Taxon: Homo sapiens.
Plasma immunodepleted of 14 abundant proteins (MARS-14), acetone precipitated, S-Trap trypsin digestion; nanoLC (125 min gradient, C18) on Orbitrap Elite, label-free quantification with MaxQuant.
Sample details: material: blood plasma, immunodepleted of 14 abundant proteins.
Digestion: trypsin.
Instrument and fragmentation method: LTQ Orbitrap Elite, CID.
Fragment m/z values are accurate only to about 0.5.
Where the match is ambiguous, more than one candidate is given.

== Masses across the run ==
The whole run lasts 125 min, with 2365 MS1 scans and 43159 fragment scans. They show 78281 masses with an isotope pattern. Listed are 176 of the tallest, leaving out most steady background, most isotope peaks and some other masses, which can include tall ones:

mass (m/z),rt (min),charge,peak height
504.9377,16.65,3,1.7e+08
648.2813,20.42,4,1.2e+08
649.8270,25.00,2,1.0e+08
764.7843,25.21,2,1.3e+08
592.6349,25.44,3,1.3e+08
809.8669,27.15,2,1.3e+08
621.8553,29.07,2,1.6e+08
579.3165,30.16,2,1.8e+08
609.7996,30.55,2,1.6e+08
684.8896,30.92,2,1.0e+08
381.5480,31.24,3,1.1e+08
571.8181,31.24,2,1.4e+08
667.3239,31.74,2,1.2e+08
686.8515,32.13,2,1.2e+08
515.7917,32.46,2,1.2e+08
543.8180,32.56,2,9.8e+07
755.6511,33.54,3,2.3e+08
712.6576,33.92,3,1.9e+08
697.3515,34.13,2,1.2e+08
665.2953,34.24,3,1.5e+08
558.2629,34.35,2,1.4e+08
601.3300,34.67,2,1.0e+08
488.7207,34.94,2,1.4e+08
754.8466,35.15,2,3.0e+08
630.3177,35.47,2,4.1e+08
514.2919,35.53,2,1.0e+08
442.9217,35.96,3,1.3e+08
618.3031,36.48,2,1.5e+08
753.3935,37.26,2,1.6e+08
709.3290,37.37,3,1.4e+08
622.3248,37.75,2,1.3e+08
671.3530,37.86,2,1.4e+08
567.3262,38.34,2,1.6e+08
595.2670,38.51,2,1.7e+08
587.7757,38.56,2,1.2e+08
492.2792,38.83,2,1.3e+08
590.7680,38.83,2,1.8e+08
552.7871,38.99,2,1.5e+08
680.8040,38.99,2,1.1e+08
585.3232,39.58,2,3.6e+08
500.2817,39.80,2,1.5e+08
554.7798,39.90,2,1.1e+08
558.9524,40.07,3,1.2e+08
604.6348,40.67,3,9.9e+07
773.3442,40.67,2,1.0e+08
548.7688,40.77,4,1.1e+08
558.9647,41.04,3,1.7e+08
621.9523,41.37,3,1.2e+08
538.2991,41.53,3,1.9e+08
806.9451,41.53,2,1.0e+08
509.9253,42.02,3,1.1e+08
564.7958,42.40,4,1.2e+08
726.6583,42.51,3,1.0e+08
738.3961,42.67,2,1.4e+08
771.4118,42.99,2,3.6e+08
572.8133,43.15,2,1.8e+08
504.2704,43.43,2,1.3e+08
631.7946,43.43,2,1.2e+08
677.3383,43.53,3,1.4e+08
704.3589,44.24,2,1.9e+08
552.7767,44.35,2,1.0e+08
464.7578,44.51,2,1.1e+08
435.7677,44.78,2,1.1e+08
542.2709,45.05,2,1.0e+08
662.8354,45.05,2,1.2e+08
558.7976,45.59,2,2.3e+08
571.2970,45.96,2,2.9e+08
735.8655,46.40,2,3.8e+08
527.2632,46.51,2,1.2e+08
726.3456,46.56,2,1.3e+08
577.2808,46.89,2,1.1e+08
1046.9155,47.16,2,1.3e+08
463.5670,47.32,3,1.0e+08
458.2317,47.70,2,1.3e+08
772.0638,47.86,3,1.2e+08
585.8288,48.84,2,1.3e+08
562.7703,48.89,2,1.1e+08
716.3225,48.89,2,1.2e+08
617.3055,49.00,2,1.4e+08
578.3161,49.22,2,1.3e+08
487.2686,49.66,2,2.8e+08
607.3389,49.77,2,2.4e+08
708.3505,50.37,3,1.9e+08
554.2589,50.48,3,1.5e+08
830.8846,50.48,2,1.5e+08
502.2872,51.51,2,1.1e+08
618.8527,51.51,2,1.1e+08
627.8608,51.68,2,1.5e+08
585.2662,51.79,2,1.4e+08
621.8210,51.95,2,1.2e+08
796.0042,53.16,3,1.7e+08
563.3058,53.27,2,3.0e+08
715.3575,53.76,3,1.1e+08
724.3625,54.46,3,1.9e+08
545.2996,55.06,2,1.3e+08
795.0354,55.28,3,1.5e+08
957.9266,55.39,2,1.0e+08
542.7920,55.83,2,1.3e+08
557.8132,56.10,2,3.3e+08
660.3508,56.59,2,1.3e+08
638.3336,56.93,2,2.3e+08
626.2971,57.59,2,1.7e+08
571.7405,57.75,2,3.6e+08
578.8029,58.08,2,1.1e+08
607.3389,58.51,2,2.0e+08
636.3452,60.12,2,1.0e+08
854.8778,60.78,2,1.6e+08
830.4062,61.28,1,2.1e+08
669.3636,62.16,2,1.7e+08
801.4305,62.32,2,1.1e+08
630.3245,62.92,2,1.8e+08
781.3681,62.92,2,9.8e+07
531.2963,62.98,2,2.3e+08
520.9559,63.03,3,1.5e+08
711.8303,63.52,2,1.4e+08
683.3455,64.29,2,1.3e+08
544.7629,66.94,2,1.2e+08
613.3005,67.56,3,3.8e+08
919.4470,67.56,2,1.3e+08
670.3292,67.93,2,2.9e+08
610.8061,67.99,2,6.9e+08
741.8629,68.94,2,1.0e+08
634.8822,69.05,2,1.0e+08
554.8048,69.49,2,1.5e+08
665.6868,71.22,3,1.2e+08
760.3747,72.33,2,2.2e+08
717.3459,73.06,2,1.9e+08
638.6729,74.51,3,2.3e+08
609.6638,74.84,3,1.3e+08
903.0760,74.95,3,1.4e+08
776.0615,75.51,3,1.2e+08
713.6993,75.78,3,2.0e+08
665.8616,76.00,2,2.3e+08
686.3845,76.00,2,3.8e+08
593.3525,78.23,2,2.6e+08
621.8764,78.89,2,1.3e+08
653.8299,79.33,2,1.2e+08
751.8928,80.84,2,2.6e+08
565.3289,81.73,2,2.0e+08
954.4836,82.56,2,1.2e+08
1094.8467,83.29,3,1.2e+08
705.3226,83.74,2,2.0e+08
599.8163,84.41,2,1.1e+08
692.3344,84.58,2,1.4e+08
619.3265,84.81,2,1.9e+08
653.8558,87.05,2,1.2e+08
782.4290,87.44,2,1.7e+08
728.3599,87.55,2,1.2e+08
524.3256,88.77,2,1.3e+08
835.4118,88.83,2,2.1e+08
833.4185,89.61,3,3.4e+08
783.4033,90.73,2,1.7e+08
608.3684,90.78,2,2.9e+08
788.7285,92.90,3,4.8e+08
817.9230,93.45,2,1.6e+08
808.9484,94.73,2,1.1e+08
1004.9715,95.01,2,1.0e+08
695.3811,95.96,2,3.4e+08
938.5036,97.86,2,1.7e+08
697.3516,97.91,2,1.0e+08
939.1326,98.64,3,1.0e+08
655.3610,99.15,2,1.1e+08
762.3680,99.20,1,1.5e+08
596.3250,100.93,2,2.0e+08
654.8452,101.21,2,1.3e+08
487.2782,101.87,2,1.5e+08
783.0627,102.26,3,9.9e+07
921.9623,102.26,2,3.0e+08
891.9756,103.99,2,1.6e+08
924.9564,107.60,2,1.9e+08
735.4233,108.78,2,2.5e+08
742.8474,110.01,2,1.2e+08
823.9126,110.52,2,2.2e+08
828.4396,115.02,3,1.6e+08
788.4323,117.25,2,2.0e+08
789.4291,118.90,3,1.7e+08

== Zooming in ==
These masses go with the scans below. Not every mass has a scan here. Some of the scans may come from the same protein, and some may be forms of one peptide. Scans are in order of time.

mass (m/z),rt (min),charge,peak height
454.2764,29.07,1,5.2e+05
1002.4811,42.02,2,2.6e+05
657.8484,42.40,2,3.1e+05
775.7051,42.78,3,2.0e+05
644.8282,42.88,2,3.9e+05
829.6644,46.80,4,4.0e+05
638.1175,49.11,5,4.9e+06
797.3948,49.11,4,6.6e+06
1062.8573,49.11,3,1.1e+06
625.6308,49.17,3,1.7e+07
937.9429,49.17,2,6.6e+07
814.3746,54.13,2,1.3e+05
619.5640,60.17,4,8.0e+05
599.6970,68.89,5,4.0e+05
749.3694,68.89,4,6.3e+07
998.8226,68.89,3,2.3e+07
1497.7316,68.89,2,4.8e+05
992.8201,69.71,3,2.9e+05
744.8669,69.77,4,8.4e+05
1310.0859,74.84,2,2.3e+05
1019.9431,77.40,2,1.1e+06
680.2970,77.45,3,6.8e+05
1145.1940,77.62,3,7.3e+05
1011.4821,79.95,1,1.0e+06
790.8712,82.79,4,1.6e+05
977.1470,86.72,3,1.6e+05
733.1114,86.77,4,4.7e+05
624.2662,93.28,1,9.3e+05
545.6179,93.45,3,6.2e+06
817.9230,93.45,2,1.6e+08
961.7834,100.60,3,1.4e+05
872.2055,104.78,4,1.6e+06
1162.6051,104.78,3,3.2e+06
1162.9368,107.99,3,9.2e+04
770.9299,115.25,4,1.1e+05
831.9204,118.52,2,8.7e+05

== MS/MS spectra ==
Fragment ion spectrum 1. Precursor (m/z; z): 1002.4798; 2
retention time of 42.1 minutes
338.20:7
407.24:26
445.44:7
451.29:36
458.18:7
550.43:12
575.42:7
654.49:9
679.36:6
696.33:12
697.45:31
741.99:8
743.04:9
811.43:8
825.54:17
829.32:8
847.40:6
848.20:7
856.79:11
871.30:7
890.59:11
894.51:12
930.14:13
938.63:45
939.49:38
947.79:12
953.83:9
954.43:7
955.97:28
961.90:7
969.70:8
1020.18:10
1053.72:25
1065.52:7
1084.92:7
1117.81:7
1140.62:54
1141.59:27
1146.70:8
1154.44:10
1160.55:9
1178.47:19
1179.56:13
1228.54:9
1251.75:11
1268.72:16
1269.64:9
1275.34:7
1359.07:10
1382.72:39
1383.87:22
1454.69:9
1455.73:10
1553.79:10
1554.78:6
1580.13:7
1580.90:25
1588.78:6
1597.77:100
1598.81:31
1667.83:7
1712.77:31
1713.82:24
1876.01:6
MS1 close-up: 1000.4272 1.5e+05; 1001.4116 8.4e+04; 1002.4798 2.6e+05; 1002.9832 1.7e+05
Fragment ions: 338.20 [y2 +YR] | 451.29 [y3 +L] | 550.43 [y4 +V] | 697.45 [y5 +F] | 825.54 [y6 +Q] | 1053.72 [y8 +NN] | 1140.62 [y9 +S] | 1268.72 [y10 +Q] | 1382.72 [y11 +N] | 1597.77 [y13 +SQ] | 1712.77 [y14 +N(deam)] | 1876.01 [y15 +Y] | 938.63 [y15²⁺] | 407.24 [b3 +KYN(deam)] | 1065.52 [b9] | 1179.56 [b10 +N] | 654.49 [b11²⁺ +Q] | 1454.69 [b12 +F] | 1553.79 [b13 +V] | 679.36 [y5-H2O] | 1251.75 [y10-NH3] | 847.40 [b7-NH3] | 1141.59 [y9 M+1] | 1269.64 [y10 M+1] | 1383.87 [y11 M+1] | 1455.73 [b12 M+1] | 1554.78 [b13 M+1] | 1598.81 [y13 M+1] | 1713.82 [y14 M+1]
ID: KYN(deam)SQNQSNNQFVLYR (confidence 0.80); alternatively KYNSQN(deam)QSNNQFVLYR (confidence 0.10); alternatively KYNSQ(deam)NQSNNQFVLYR (confidence 0.05)
The fragments leave the site open.
Source protein: Kininogen-1 (KNG1, P01042)

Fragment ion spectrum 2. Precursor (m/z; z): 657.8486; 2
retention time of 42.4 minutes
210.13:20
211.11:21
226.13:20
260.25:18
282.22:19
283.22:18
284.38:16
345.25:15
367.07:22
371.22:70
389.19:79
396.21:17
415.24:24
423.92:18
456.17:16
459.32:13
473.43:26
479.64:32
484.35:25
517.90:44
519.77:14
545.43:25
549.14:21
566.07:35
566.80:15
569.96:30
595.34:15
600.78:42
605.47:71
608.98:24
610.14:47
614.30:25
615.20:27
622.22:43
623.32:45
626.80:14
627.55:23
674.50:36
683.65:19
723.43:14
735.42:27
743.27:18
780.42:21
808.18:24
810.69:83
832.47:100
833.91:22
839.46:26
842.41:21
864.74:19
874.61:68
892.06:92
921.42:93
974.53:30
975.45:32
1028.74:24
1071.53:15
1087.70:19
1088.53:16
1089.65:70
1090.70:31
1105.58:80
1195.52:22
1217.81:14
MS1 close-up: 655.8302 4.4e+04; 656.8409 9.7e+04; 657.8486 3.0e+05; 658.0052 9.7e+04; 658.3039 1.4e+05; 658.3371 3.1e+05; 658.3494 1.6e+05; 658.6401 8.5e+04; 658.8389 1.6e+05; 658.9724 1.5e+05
Fragment ions: 260.25 [y2 +LK] | 389.19 [y3 +E] | 974.53 [y8] | 1087.70 [y9 +I] | 456.17 [b4] | 842.41 [y7-NH3] | 210.13 [b2-H2O] | 211.11 [b2-NH3] | 780.42 [b7-NH3] | 1088.53 [y9 M+1]
ID: (fo)-AKIDQNVEELK (confidence 0.60); alternatively AK(fo)IDQNVEELK (confidence 0.30)
The fragments leave the site open.
Source protein: Apolipoprotein A-IV (APOA4, P06727)

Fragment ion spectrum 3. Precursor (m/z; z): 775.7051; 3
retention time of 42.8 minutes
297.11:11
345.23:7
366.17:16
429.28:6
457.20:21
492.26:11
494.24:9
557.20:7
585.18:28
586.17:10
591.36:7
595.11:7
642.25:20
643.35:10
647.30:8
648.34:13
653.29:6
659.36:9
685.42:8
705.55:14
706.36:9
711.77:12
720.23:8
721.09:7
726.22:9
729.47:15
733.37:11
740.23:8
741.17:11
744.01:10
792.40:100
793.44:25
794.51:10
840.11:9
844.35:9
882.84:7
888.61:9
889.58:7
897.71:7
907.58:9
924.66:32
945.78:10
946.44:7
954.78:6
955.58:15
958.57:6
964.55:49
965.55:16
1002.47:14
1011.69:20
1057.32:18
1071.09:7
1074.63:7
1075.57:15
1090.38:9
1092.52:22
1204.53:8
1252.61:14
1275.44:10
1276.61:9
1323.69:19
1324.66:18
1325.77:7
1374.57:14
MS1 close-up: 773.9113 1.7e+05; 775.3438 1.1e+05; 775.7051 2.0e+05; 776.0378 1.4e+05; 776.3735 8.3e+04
Fragment ions: 297.11 [y5²⁺] | 726.22 [y13²⁺] | 840.11 [y15²⁺ +DL] | 897.71 [y16²⁺ +D] | 954.78 [y17²⁺ +D] | 1011.69 [y18²⁺ +L] | 1075.57 [y19²⁺ +K] | 647.30 [b5] | 924.66 [b16²⁺] | 1090.38 [b19²⁺ +HGH] | 888.61 [y16-H2O²⁺] | 1002.47 [y18-H2O²⁺]
ID: (fo)-FKLDDDLEHQGGHVLDHGHK (confidence 0.85)
Source protein: Kininogen-1 (KNG1, P01042)

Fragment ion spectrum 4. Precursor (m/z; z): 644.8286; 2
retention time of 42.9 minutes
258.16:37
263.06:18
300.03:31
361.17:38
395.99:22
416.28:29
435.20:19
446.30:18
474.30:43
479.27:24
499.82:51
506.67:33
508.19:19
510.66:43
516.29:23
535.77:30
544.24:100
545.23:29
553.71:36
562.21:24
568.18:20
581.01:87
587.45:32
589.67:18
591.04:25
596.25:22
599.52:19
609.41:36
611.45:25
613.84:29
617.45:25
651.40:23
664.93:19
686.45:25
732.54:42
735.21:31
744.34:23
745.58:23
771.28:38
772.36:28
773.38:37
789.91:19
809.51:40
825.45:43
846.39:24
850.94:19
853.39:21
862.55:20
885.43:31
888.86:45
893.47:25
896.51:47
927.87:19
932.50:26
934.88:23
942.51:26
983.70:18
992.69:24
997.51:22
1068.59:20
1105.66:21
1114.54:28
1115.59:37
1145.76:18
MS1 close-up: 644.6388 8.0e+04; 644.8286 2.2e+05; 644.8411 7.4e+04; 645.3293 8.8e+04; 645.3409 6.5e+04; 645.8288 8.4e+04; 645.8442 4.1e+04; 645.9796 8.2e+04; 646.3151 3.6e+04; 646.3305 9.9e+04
Fragment ions: 416.28 [y3 +QLR] | 932.50 [y8] | 516.29 [y9²⁺ +V] | 258.16 [b2 +(fo)-TQ] | 1114.54 [b10] | 744.34 [y6 or b7]
ID: (fo)-TQVSTQAEQLR (confidence 0.35)
Source protein: Apolipoprotein A-IV (APOA4, P06727), if the peptide is right

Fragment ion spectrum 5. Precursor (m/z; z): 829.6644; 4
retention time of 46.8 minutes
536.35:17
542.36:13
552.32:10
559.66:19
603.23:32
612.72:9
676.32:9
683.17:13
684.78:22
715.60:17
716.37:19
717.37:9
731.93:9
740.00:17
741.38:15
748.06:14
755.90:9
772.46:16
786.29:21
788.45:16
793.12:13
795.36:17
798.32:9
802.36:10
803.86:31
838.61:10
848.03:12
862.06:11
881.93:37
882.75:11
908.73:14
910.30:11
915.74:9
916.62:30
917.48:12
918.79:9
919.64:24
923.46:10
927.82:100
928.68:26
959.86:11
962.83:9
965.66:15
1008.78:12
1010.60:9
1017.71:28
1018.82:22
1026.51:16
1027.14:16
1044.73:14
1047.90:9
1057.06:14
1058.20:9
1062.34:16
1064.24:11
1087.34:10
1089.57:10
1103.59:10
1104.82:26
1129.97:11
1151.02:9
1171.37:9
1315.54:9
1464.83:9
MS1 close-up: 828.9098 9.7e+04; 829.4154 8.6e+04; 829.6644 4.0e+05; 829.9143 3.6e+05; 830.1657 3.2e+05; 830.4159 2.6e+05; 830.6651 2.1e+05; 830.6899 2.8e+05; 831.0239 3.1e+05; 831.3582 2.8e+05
Fragment ions: 603.23 [y5] | 716.37 [y6 +L] | 916.62 [y8 +SL] | 1017.71 [y9 +T] | 1104.82 [y10 +S] | 919.64 [y16²⁺] | 1047.90 [y18²⁺ +QQ] | 838.61 [b7] | 740.00 [b13²⁺] | 803.86 [b14²⁺ +Q] | 927.82 [b16²⁺ +SC(cam)] | 717.37 [y6 M+1] | 917.48 [y8 M+1] | 1018.82 [y9 M+1]
ID: KGHVLFRPTVSQQQSC(cam)PTC(cam)STSLLN(deam)GHFK (confidence 0.95)
Source protein: Inter-alpha-trypsin inhibitor heavy chain H1 (ITIH1, P19827)

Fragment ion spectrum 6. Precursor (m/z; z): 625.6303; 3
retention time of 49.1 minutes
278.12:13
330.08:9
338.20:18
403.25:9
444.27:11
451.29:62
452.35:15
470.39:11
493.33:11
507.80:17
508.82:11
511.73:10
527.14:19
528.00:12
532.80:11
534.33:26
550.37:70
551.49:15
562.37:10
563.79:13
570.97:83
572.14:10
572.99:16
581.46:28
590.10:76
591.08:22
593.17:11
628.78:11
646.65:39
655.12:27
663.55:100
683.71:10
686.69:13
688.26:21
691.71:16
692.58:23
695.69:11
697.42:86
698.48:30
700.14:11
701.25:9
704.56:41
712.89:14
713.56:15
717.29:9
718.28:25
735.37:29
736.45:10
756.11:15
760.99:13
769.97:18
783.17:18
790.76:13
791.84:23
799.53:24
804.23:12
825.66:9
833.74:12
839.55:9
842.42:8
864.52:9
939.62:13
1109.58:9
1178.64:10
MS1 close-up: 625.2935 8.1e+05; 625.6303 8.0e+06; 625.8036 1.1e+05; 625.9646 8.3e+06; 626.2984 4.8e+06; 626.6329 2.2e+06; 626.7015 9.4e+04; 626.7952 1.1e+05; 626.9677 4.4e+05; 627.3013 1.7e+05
Fragment ions: 338.20 [y2 +YR] | 451.29 [y3 +L] | 550.37 [y4 +V] | 697.42 [y5 +F] | 939.62 [y7 +NQ] | 470.39 [y7²⁺] | 570.97 [y9²⁺ +SN] | 756.11 [y12²⁺ +QNQ] | 799.53 [y13²⁺ +S] | 278.12 [b2 +YN] | 493.33 [b4 +SQ] | 735.37 [b6 +NQ] | 590.10 [b10²⁺] | 663.55 [b11²⁺ +F] | 712.89 [b12²⁺ +V] | 717.29 [b6-H2O] | 718.28 [b6-NH3] | 452.35 [y3 M+1] | 551.49 [y4 M+1] | 698.48 [y5 M+1] | 736.45 [b6 M+1]
ID: YNSQNQSNNQFVLYR (confidence 0.99)
Source protein: Kininogen-1 (KNG1, P01042)

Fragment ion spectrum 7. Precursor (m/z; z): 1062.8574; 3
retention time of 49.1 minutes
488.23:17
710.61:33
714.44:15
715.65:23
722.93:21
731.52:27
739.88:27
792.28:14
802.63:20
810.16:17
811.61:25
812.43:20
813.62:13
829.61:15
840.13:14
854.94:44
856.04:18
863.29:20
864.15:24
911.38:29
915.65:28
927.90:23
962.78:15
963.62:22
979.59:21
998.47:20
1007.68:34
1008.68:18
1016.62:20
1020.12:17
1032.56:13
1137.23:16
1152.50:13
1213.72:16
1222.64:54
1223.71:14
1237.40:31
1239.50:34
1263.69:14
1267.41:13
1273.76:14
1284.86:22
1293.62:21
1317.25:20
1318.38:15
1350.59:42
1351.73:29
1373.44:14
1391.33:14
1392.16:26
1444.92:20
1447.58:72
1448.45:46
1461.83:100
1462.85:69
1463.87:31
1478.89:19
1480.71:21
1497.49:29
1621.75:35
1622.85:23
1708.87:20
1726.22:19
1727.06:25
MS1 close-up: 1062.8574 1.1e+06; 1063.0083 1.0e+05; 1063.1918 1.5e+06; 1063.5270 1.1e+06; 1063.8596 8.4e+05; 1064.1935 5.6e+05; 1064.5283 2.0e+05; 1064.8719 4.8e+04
Fragment ions: 488.23 [y4] | 715.65 [y6 +LN] | 915.65 [y8 +SL] | 1016.62 [y9 +T] | 1263.69 [y11 +C(cam)S] | 1461.83 [y13 +PT] | 1621.75 [y14 +C(cam)] | 1708.87 [y15 +S] | 854.94 [y15²⁺] | 1239.50 [y22²⁺] | 1317.25 [y23²⁺ +R] | 927.90 [y24³⁺ +F] | 710.61 [b6] | 1007.68 [b9 +PTV] | 1222.64 [b11 +SQ] | 1478.89 [b13 +QQ] | 962.78 [b17²⁺] | 1293.62 [b23²⁺] | 1350.59 [b24²⁺ +N] | 802.63 [y14-H2O²⁺] | 811.61 [y14²⁺ or y7-NH3] | 1447.58 [y25²⁺ or b26²⁺] | 1008.68 [b9 M+1] | 1223.71 [b11 M+1] | 1462.85 [y13 M+1] | 1622.85 [y14 M+1]
ID: GHVLFRPTVSQQQSC(cam)PTC(cam)STSLLNGHFK (confidence 0.99)
Source protein: Inter-alpha-trypsin inhibitor heavy chain H1 (ITIH1, P19827)

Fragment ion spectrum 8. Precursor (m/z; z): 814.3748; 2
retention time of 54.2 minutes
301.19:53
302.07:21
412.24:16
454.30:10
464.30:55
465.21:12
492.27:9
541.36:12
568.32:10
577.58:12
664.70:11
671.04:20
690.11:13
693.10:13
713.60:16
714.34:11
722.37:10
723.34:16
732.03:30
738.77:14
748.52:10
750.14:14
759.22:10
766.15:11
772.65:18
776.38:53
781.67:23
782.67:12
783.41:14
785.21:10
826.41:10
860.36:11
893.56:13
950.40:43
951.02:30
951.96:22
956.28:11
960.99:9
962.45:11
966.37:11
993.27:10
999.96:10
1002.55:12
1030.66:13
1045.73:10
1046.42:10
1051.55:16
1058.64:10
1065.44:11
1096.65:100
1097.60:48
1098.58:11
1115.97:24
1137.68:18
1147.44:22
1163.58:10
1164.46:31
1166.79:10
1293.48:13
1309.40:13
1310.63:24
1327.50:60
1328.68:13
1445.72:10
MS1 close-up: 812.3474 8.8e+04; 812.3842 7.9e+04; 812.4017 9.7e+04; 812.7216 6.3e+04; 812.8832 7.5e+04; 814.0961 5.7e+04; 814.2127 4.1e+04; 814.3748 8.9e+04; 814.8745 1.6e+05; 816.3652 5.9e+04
Fragment ions: 301.19 [y3 +PGK] | 464.30 [y4 +Y] | 966.37 [y8] | 776.38 [b7] | 1051.55 [b9 +C(cam)D] | 1164.46 [b10 +I] | 1327.50 [b11 +Y] | 1147.44 [b10-NH3] | 1310.63 [y11-H2O or b11-NH3] | 465.21 [y4 M+1]
ID: (fo)-IASFSQNC(cam)DIYPGK (confidence 0.85); alternatively IAS(fo)FSQNC(cam)DIYPGK (confidence 0.05)
The fragments leave the site open.
Source protein: Kininogen-1 (KNG1, P01042)

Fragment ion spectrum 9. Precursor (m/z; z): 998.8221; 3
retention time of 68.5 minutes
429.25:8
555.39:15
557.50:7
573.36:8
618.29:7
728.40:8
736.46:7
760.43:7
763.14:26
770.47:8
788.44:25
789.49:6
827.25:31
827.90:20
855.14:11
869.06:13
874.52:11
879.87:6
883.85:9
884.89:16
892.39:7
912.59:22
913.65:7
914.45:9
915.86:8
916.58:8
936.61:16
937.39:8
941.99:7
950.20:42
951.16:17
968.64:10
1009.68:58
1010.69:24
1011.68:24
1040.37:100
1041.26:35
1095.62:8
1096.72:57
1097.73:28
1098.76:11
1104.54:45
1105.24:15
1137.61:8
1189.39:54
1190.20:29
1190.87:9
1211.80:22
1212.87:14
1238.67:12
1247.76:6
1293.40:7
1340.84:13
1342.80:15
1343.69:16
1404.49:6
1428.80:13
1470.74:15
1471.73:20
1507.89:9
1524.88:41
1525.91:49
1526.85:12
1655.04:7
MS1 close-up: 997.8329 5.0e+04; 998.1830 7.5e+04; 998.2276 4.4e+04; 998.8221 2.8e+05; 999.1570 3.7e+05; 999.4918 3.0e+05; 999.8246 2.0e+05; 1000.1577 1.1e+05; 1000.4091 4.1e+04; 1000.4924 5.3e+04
Fragment ions: 573.36 [y5] | 912.59 [y8 +PLE] | 1009.68 [y9 +P] | 1096.72 [y10 +S] | 1340.84 [y12 +ED] | 1524.88 [y14 +PS] | 763.14 [y14²⁺] | 827.25 [y15²⁺ +K] | 884.89 [y16²⁺ +D] | 1040.37 [y19²⁺ +PTI] | 1104.54 [y20²⁺ +K] | 1189.39 [y22²⁺ +GL] | 874.52 [y24³⁺ +QD] | 936.61 [y26³⁺ +AD] | 618.29 [b6] | 788.44 [b8 +GL] | 916.58 [b9 +K] | 1342.80 [b13] | 1470.74 [b14 +K] | 1655.04 [b16 +PS] | 827.90 [b16²⁺] | 892.39 [b17²⁺ +E] | 950.20 [b18²⁺ +D] | 555.39 [y5-H2O] | 770.47 [b8-H2O] | 760.43 [a8] | 1211.80 [y11 or b23²⁺] | 789.49 [b8 M+1] | 913.65 [y8 M+1] | 1010.69 [y9 M+1] | 1097.73 [y10 M+1]
ID: GMADQDGLKPTIDKPSEDSPPLEMLGPR (confidence 0.90)
Source protein: Inter-alpha-trypsin inhibitor heavy chain H1 (ITIH1, P19827)

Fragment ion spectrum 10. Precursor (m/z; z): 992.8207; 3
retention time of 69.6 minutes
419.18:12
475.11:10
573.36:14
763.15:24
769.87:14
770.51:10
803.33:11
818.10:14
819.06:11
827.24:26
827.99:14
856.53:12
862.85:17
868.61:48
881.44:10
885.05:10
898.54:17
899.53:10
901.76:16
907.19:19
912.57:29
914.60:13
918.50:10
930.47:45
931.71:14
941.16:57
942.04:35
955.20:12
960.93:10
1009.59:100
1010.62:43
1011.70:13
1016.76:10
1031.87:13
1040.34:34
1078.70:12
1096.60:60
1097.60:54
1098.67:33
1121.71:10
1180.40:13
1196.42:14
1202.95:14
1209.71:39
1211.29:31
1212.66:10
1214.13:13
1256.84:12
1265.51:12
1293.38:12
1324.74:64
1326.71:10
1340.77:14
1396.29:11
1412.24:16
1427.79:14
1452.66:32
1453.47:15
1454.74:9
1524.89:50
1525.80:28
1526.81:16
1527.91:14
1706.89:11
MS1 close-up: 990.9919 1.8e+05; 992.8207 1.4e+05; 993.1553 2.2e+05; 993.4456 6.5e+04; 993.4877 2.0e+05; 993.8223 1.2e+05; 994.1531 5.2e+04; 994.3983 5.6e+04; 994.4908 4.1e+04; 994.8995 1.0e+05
Fragment ions: 573.36 [y5] | 912.57 [y8 +PLE] | 1009.59 [y9 +P] | 1340.77 [y12 +EDS] | 1427.79 [y13 +S] | 1524.89 [y14 +P] | 763.15 [y14²⁺] | 827.24 [y15²⁺ +K] | 1040.34 [y19²⁺] | 868.61 [y24³⁺] | 930.47 [y26³⁺ +AD] | 770.51 [b8] | 898.54 [b9 +K] | 1209.71 [b12 +PTI] | 1452.66 [b14 +DK] | 1202.95 [b23²⁺] | 818.10 [y15-H2O²⁺] | 881.44 [b9-NH3] | 941.16 [y17²⁺ or b18²⁺] | 1078.70 [y10-H2O or b11-H2O] | 1096.60 [b11 or y10] | 1324.74 [b13 or b25²⁺] | 899.53 [b9 M+1] | 1010.62 [y9 M+1] | 1453.47 [b14 M+1] | 1525.80 [y14 M+1]
ID: GMADQD(-h2o)GLKPTIDKPSEDSPPLEMLGPR (confidence 0.15); alternatively GMAD(-h2o)QDGLKPTIDKPSEDSPPLEMLGPR (confidence 0.15); alternatively GMADQDGLKPTID(-h2o)KPSEDSPPLEMLGPR (confidence 0.05)
The fragments leave the site open.
Source protein: Inter-alpha-trypsin inhibitor heavy chain H1 (ITIH1, P19827), if the peptide is right

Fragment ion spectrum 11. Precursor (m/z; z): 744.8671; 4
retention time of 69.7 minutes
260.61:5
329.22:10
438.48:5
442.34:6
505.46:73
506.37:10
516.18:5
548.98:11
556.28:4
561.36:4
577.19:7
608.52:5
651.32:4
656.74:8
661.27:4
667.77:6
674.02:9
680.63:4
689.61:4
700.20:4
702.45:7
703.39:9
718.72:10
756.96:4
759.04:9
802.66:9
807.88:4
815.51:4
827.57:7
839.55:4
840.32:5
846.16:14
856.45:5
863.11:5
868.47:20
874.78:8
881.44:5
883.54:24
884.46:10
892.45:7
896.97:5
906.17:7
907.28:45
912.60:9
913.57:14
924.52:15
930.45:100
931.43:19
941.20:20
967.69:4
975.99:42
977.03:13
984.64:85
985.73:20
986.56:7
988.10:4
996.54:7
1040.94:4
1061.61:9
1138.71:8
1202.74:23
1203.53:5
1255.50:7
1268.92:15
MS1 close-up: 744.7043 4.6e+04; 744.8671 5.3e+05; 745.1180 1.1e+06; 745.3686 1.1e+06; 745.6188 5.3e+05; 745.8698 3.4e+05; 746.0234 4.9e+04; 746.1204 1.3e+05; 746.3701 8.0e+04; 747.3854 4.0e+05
Fragment ions: 329.22 [y3 +GPR] | 442.34 [y4 +L] | 702.45 [y6 +EM] | 815.51 [y7 +L] | 912.60 [y8 +P] | 505.46 [y9²⁺ +P] | 930.45 [y26³⁺] | 984.64 [b19²⁺] | 759.04 [b22³⁺ +PPL] | 1202.74 [b23²⁺ +E] | 846.16 [b24³⁺ +M] | 556.28 [y5-NH3] | 881.44 [b9-NH3] | 548.98 [b11²⁺ or y10²⁺] | 883.54 [b17²⁺ or b25³⁺] | 941.20 [y17²⁺ or b18²⁺]
ID: GMAD(-h2o)QDGLKPTIDKPSEDSPPLEMLGPR (confidence 0.30); alternatively GMADQD(-h2o)GLKPTIDKPSEDSPPLEMLGPR (confidence 0.30); alternatively GMADQDGLKPT(-h2o)IDKPSEDSPPLEMLGPR (confidence 0.10)
The fragments leave the site open.
Source protein: Inter-alpha-trypsin inhibitor heavy chain H1 (ITIH1, P19827), if the peptide is right

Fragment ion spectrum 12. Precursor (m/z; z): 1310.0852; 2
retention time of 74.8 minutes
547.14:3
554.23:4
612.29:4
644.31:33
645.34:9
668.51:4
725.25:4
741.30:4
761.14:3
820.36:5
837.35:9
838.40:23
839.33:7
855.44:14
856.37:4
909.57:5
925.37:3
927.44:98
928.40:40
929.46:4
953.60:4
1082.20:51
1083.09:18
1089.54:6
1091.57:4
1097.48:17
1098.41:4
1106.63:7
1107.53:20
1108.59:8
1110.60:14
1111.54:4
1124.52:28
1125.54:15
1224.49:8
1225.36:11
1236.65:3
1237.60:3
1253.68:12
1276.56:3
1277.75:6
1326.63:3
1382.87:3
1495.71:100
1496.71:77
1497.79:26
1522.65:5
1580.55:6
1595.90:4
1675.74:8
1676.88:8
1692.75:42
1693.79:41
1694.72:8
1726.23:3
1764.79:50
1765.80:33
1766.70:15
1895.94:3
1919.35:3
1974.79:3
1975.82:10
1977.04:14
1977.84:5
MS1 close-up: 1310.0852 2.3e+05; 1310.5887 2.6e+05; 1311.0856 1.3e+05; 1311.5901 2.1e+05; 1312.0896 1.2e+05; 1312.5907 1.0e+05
Fragment ions: none
ID: unassigned

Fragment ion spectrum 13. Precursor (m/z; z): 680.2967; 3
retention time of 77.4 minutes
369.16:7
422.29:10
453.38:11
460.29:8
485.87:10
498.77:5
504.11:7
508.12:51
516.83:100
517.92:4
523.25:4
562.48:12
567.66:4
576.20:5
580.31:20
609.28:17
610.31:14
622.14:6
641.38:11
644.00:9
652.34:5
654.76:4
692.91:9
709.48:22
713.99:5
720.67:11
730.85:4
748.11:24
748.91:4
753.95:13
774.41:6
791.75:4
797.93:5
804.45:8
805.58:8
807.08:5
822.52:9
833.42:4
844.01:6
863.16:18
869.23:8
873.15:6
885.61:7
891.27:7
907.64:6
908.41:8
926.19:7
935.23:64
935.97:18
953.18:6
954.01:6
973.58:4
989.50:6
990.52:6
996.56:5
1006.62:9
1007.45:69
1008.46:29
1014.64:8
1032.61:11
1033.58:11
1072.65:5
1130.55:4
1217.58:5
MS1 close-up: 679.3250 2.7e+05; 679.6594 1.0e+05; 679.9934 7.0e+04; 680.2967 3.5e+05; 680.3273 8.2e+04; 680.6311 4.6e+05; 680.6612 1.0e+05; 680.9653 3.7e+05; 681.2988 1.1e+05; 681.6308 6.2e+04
Fragment ions: 422.29 [y3 +SC(cam)R] | 523.25 [y4 +T] | 580.31 [y5 +G] | 822.52 [y7 +LE] | 1032.61 [y9 +PI] | 516.83 [y9²⁺] | 652.34 [y12²⁺ +N(deam)GV] | 863.16 [y15²⁺ +C(cam)FN] | 908.41 [b8] | 1007.45 [b9 +V] | 1217.58 [b11 +PI] | 609.28 [b11²⁺] | 804.45 [y7-H2O] | 508.12 [y9-H2O²⁺] | 833.42 [b7-H2O] | 844.01 [b16-H2O²⁺] | 709.48 [y13²⁺ or y6] | 1008.46 [b9 M+1]
ID: C(cam)GPC(cam)FNN(deam)GVPILEGTSC(cam)R (confidence 0.85); alternatively C(cam)GPC(cam)FN(deam)NGVPILEGTSC(cam)R (confidence 0.10)
The fragments leave the site open.
Source protein: Complement component C8 alpha chain (C8A, P07357)

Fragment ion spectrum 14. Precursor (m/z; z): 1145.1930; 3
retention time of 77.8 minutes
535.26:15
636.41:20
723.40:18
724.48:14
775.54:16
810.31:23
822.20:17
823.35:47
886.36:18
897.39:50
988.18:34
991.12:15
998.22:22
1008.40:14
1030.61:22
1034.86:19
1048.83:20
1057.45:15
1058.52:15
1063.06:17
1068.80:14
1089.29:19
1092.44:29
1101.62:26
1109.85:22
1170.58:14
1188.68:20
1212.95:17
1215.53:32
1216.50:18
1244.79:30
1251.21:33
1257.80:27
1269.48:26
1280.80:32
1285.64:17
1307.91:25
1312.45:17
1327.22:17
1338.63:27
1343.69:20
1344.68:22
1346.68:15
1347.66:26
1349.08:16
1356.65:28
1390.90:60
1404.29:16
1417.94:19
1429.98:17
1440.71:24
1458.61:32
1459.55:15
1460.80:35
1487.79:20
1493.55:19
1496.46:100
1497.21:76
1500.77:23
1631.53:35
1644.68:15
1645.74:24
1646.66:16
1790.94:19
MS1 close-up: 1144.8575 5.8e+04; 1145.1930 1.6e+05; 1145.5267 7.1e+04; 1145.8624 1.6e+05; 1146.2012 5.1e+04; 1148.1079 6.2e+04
Fragment ions: 535.26 [y4] | 636.41 [y5 +T] | 723.40 [y6 +S] | 810.31 [y7 +S] | 897.39 [y8 +S] | 1057.45 [y9 +C(cam)] | 1215.53 [y11 +AS] | 1343.69 [y12 +Q] | 1458.61 [y13 +D] | 1644.68 [y14 +W] | 1089.29 [y19²⁺] | 1390.90 [y25²⁺] | 1496.46 [y27²⁺ +PN] | 988.18 [b18²⁺] | 1109.85 [b20²⁺ +DQ] | 1188.68 [b22²⁺ +AS] | 1312.45 [b24²⁺ +C(cam)S] | 1346.68 [b25-H2O²⁺] | 1440.71 [b27-H2O²⁺ or y13-H2O] | 1216.50 [y11 M+1] | 1459.55 [y13 M+1]
ID: SLLQPNKFGGTIC(cam)SGDIWDQASC(cam)SSSTTC(cam)VR with an M+1 precursor (confidence 0.80)
Source protein: Complement component C8 alpha chain (C8A, P07357), if the peptide is right

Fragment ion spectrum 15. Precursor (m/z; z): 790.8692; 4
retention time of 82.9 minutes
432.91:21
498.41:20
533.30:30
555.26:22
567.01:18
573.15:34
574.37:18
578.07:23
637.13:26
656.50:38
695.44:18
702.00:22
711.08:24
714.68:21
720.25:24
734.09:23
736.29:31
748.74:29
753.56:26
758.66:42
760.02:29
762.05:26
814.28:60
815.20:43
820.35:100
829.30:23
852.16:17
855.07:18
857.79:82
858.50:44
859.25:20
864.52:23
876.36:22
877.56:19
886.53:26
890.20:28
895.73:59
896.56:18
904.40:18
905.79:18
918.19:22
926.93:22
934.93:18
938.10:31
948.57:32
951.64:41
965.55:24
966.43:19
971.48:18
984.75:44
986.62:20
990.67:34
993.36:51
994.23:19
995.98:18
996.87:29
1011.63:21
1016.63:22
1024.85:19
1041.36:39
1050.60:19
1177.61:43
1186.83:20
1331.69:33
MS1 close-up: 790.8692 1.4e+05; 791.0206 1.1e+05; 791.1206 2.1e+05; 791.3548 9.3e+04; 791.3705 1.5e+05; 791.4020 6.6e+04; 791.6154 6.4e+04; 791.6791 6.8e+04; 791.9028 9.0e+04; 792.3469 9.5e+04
Fragment ions: 498.41 [y3 +WHR] | 656.50 [y5 +GT] | 886.53 [y7 +DD] | 965.55 [y16²⁺] | 820.35 [y21³⁺] | 895.73 [y23³⁺ +LI] | 938.10 [y24³⁺ +Q] | 1011.63 [y26³⁺ +GY] | 858.50 [b15²⁺]
ID: QGYQLIEGN(deam)QVLHSFTAVC(cam)QDDGTWHR (confidence 0.35); alternatively QGYQ(deam)LIEGNQVLHSFTAVC(cam)QDDGTWHR (confidence 0.25); alternatively Q(deam)GYQLIEGNQVLHSFTAVC(cam)QDDGTWHR (confidence 0.15); alternatively QGYQLIEGNQ(deam)VLHSFTAVC(cam)QDDGTWHR (confidence 0.10)
The fragments leave the site open.
Source protein: Complement C1r subcomponent (C1R, P00736)

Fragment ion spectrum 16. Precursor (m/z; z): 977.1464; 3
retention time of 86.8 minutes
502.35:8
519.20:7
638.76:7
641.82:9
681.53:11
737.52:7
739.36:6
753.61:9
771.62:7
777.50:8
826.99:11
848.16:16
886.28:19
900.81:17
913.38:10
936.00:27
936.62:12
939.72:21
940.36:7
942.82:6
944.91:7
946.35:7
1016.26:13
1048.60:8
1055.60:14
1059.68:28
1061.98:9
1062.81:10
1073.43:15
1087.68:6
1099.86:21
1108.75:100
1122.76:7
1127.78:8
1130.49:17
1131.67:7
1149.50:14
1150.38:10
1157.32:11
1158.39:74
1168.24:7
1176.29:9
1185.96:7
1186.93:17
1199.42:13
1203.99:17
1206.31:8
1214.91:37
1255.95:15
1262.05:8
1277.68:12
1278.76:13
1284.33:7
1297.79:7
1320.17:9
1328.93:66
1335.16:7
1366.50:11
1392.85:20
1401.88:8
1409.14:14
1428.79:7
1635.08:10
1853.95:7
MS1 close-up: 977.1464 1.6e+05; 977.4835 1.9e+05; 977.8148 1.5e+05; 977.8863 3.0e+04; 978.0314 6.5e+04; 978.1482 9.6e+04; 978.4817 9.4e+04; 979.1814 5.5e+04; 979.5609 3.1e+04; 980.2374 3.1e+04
Fragment ions: 1059.68 [y9] | 1130.49 [y10 +A] | 1277.68 [y11 +F] | 1016.26 [y17²⁺] | 1073.43 [y18²⁺ +N] | 1108.75 [y19²⁺ +A] | 1158.39 [y20²⁺ +V] | 1214.91 [y21²⁺ +L] | 848.16 [y22³⁺ +L] | 1328.93 [y23²⁺ +D] | 886.28 [y23³⁺] | 1409.14 [y24²⁺ +C(cam)] | 939.72 [y24³⁺] | 502.35 [b4] | 1297.79 [b11] | 753.61 [b13²⁺ +AH] | 826.99 [b14²⁺ +F] | 900.81 [b15²⁺ +F] | 936.00 [b16²⁺ +A] | 1048.60 [b18²⁺ +PQ] | 737.52 [b19³⁺ +N] | 1335.16 [b23²⁺] | 1853.95 [b16-NH3] | 1131.67 [y10 M+1]
ID: IC(cam)DLLVANNHFAHFFAPQNLTNMNK (confidence 0.99)
Source protein: Inter-alpha-trypsin inhibitor heavy chain H1 (ITIH1, P19827)

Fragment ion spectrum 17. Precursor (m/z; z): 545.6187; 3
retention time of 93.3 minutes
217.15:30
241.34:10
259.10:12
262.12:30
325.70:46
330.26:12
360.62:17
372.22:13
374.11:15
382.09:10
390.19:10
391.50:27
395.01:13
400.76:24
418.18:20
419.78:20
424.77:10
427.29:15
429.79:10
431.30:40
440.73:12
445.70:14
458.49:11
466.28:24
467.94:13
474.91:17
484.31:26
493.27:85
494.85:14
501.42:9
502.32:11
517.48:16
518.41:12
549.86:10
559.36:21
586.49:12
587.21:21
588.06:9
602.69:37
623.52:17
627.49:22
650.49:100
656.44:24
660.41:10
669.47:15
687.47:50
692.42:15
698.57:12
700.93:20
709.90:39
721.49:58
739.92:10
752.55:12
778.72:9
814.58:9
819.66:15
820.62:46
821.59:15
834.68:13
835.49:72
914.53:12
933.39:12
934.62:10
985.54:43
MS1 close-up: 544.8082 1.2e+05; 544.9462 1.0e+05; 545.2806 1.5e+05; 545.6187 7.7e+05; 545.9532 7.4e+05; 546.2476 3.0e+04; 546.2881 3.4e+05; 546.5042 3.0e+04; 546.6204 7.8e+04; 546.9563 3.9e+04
Fragment ions: 262.12 [y2 +DK] | 390.19 [y3 +Q] | 650.49 [y5 +LF] | 325.70 [y5²⁺] | 721.49 [y6 +A] | 835.49 [y7 +N] | 474.91 [y8²⁺ +L] | 602.69 [y10²⁺ +QQ] | 709.90 [y12²⁺ +LT] | 217.15 [b2 +SE] | 330.26 [b3 +L] | 431.30 [b4 +T] | 559.36 [b5 +Q] | 400.76 [b7²⁺ +QL] | 914.53 [b8 +N] | 985.54 [b9 +A] | 493.27 [b9²⁺] | 549.86 [b10²⁺ +L] | 623.52 [b11²⁺ +F] | 372.22 [y3-H2O] | 687.47 [b12²⁺ or b6]
ID: SELTQQLNALFQDK (confidence 0.99)
Source protein: Apolipoprotein A-IV (APOA4, P06727)

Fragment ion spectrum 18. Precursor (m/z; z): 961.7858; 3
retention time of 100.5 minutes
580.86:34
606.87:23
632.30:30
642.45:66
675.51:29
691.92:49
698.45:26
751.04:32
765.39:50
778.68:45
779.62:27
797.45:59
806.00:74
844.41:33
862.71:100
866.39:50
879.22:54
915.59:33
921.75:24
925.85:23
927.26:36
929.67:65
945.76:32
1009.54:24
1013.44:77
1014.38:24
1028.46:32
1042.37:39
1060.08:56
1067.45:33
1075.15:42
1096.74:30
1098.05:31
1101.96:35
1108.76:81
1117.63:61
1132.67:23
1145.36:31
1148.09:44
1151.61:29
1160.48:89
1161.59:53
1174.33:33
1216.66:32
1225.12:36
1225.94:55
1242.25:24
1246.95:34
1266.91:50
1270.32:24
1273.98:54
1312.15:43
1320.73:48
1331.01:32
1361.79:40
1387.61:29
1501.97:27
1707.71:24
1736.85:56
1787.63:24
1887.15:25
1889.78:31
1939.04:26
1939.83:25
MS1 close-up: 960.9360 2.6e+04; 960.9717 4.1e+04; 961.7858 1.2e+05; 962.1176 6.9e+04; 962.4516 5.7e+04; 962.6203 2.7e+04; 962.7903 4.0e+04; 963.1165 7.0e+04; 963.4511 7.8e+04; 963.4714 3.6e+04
Fragment ions: 765.39 [y7] | 866.39 [y8 +T] | 1013.44 [y9 +F] | 1160.48 [y10 +F] | 580.86 [y10²⁺] | 1145.36 [y21²⁺] | 606.87 [b11²⁺] | 642.45 [b12²⁺ +A] | 691.92 [b13²⁺ +V] | 806.00 [b15²⁺ +DL] | 862.71 [b16²⁺ +L] | 1009.54 [b18²⁺ +FF] | 1060.08 [b19²⁺ +T] | 1117.63 [b20²⁺ +D] | 1225.94 [b22²⁺ +ES] | 1014.38 [y9 M+1] | 1161.59 [y10 M+1]
ID: QRPPDLDTSSN(deam)AVDLLFFTDESGDSR (confidence 0.60); alternatively Q(deam)RPPDLDTSSNAVDLLFFTDESGDSR (confidence 0.25)
The fragments leave the site open.
Source protein: Complement C1r subcomponent (C1R, P00736)

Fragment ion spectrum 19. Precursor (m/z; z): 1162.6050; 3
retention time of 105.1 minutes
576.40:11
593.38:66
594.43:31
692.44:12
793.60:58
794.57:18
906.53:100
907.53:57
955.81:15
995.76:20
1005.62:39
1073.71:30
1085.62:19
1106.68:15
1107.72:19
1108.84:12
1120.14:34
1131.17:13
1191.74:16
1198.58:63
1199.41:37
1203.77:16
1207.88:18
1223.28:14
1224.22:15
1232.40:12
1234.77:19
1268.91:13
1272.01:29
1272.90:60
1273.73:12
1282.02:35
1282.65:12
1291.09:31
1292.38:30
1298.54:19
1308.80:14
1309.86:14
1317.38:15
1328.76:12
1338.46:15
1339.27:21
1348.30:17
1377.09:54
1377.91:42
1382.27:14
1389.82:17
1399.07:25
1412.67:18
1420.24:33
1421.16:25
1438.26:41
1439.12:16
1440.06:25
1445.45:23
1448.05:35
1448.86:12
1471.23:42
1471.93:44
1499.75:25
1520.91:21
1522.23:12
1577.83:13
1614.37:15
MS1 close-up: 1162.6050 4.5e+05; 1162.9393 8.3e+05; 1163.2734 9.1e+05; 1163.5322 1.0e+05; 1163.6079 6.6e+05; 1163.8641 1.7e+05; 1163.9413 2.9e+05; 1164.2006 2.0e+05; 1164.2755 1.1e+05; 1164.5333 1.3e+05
Fragment ions: 593.38 [y5] | 692.44 [y6 +V] | 793.60 [y7 +T] | 906.53 [y8 +I] | 1005.62 [y9 +V] | 1106.68 [y10 +T] | 1207.88 [y11 +T] | 1308.80 [y12 +T] | 955.81 [y17²⁺] | 1085.62 [y19²⁺ +PY] | 1198.58 [y21²⁺ +PK] | 1272.01 [y22²⁺ +F] | 1377.09 [y24²⁺ +PL] | 1420.24 [y25²⁺ +S] | 1471.23 [y26²⁺ +T] | 1291.09 [b23²⁺] | 576.40 [y5-NH3] | 1073.71 [b10-H2O] | 1131.17 [b20-H2O²⁺] | 1232.40 [b22-H2O²⁺] | 1338.46 [b24-H2O²⁺] | 594.43 [y5 M+1] | 794.57 [y7 M+1] | 907.53 [y8 M+1] | 1309.86 [y12 M+1]
ID: LFGEVTSPLFPKPYPNNFETTTVITVPTGYR (confidence 0.99)
Source protein: Complement C1r subcomponent (C1R, P00736)

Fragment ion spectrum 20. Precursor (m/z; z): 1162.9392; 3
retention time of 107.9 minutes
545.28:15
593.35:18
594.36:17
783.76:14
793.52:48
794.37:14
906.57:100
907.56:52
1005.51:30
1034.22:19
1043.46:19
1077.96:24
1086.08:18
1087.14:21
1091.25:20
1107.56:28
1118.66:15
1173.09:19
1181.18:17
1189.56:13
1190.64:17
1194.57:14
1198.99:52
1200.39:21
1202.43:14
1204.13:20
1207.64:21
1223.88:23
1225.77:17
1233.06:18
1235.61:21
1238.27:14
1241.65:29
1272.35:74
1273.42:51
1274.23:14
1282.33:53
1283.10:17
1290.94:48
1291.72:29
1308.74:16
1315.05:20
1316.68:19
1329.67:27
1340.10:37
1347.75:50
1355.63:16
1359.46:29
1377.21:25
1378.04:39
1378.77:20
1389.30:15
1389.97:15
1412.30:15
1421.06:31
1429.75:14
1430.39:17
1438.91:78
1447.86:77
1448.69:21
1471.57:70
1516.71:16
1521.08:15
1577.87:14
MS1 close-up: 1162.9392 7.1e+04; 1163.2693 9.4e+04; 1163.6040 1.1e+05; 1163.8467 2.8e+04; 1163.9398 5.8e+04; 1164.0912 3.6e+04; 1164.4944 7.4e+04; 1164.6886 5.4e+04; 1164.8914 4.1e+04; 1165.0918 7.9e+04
Fragment ions: 593.35 [y5] | 793.52 [y7 +TV] | 906.57 [y8 +I] | 1005.51 [y9 +V] | 1207.64 [y11 +TT] | 1308.74 [y12 +T] | 1086.08 [y19²⁺] | 1198.99 [y21²⁺ +PK] | 1272.35 [y22²⁺ +F] | 1377.21 [y24²⁺ +PL] | 1421.06 [y25²⁺ +S] | 1471.57 [y26²⁺ +T] | 1521.08 [y27²⁺ +V] | 1316.68 [b12] | 1241.65 [b22²⁺] | 1347.75 [b24²⁺ +VI] | 1447.86 [b26²⁺ +TV] | 1282.33 [b23-H2O²⁺] | 1389.30 [b25-H2O²⁺] | 1438.91 [b26-H2O²⁺] | 794.37 [y7 M+1]
ID: LFGEVTSPLFPKPYPNN(deam)FETTTVITVPTGYR (confidence 0.45); alternatively LFGEVTSPLFPKPYPN(deam)NFETTTVITVPTGYR (confidence 0.35)
The fragments leave the site open.
Source protein: Complement C1r subcomponent (C1R, P00736), if the peptide is right

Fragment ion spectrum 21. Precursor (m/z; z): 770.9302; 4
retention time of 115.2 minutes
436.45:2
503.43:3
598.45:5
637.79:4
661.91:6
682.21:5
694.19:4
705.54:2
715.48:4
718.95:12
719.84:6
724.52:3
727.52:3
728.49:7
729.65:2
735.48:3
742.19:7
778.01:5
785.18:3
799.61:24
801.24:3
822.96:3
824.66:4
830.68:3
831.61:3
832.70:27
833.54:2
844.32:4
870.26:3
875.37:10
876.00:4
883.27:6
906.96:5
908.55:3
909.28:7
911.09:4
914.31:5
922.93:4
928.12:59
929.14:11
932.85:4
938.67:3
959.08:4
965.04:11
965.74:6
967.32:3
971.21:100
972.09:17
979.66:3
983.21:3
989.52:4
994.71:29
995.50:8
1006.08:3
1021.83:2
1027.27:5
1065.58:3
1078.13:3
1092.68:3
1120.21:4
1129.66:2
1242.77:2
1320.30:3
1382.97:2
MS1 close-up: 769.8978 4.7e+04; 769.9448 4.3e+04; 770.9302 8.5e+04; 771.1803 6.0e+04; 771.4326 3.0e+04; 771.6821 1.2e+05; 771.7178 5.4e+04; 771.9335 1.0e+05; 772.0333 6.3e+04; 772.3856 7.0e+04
Fragment ions: none
ID: no reliable match

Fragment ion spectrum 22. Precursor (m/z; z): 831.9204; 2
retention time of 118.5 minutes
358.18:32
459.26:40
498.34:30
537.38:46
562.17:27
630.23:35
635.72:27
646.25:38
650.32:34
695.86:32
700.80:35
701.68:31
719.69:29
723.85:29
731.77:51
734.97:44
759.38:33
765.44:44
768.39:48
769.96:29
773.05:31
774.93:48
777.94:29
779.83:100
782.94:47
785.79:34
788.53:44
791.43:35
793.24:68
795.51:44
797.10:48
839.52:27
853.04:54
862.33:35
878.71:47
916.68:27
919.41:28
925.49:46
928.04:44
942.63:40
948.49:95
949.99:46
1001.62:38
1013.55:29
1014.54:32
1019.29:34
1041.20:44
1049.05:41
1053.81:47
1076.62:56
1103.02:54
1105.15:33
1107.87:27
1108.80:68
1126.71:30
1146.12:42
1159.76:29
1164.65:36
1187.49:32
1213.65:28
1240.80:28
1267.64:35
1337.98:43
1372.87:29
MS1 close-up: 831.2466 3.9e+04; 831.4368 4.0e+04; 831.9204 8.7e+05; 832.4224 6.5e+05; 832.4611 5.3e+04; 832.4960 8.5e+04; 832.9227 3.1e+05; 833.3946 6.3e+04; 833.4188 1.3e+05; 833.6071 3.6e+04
Fragment ions: none
ID: no confident match

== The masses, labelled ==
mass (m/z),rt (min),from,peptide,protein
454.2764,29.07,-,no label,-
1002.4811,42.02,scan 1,KYN(deam)SQNQSNNQFVLYR (site uncertain),KNG1
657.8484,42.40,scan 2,(fo)-AKIDQNVEELK (site uncertain),APOA4
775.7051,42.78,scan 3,(fo)-FKLDDDLEHQGGHVLDHGHK,KNG1
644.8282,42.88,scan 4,(fo)-TQVSTQAEQLR (only a guess),"APOA4, if the peptide is right"
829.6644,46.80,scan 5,KGHVLFRPTVSQQQSC(cam)PTC(cam)STSLLN(deam)GHFK,ITIH1
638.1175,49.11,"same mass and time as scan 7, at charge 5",GHVLFRPTVSQQQSC(cam)PTC(cam)STSLLNGHFK,ITIH1
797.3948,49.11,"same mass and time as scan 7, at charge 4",GHVLFRPTVSQQQSC(cam)PTC(cam)STSLLNGHFK,ITIH1
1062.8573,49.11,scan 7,GHVLFRPTVSQQQSC(cam)PTC(cam)STSLLNGHFK,ITIH1
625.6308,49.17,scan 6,YNSQNQSNNQFVLYR,KNG1
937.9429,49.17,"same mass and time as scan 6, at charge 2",YNSQNQSNNQFVLYR,KNG1
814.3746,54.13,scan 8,(fo)-IASFSQNC(cam)DIYPGK (site uncertain),KNG1
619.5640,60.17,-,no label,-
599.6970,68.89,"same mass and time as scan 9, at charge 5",GMADQDGLKPTIDKPSEDSPPLEMLGPR,ITIH1
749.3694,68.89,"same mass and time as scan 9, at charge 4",GMADQDGLKPTIDKPSEDSPPLEMLGPR,ITIH1
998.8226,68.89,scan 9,GMADQDGLKPTIDKPSEDSPPLEMLGPR,ITIH1
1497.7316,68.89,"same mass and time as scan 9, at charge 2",GMADQDGLKPTIDKPSEDSPPLEMLGPR,ITIH1
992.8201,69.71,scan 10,GMADQD(-h2o)GLKPTIDKPSEDSPPLEMLGPR (only a guess),"ITIH1, if the peptide is right"
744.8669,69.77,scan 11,GMAD(-h2o)QDGLKPTIDKPSEDSPPLEMLGPR (only a guess),"ITIH1, if the peptide is right"
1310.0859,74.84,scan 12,no label,-
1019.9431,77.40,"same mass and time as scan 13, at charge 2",C(cam)GPC(cam)FNN(deam)GVPILEGTSC(cam)R (site uncertain),C8A
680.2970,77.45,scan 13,C(cam)GPC(cam)FNN(deam)GVPILEGTSC(cam)R (site uncertain),C8A
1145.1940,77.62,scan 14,SLLQPNKFGGTIC(cam)SGDIWDQASC(cam)SSSTTC(cam)VR with an M+1 precursor (uncertain),"C8A, if the peptide is right"
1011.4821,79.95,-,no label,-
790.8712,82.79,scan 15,QGYQLIEGN(deam)QVLHSFTAVC(cam)QDDGTWHR (site uncertain),C1R
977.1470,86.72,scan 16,IC(cam)DLLVANNHFAHFFAPQNLTNMNK,ITIH1
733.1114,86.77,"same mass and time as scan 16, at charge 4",IC(cam)DLLVANNHFAHFFAPQNLTNMNK,ITIH1
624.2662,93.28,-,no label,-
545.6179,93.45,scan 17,SELTQQLNALFQDK,APOA4
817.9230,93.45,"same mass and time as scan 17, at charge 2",SELTQQLNALFQDK,APOA4
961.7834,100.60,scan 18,QRPPDLDTSSN(deam)AVDLLFFTDESGDSR (site uncertain),C1R
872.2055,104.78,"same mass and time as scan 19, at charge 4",LFGEVTSPLFPKPYPNNFETTTVITVPTGYR,C1R
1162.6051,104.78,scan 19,LFGEVTSPLFPKPYPNNFETTTVITVPTGYR,C1R
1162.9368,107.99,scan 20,LFGEVTSPLFPKPYPNN(deam)FETTTVITVPTGYR (only a guess),"C1R, if the peptide is right"
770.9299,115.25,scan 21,no label,-
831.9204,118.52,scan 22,no label,-

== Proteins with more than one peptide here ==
- Scans 1, 3, 6 and 8: 4 peptides of Kininogen-1 (KNG1, P01042). These scans cover residues 43-58, 241-254 and 477-496 of its 644 residues.
- Scans 2 and 17: 2 peptides of Apolipoprotein A-IV (APOA4, P06727). These scans cover residues 52-65 and 188-198 of its 396 residues. Scan 4 may belong here too.
- Scans 5, 7, 9 and 16: 4 peptides of Inter-alpha-trypsin inhibitor heavy chain H1 (ITIH1, P19827). These scans cover residues 229-257, 267-291 and 613-640 of its 911 residues. Scans 10 and 11 may belong here too.
- Scans 15, 18 and 19: 3 peptides of Complement C1r subcomponent (C1R, P00736). These scans cover residues 25-55, 271-296 and 340-366 of its 705 residues. Scan 20 may belong here too.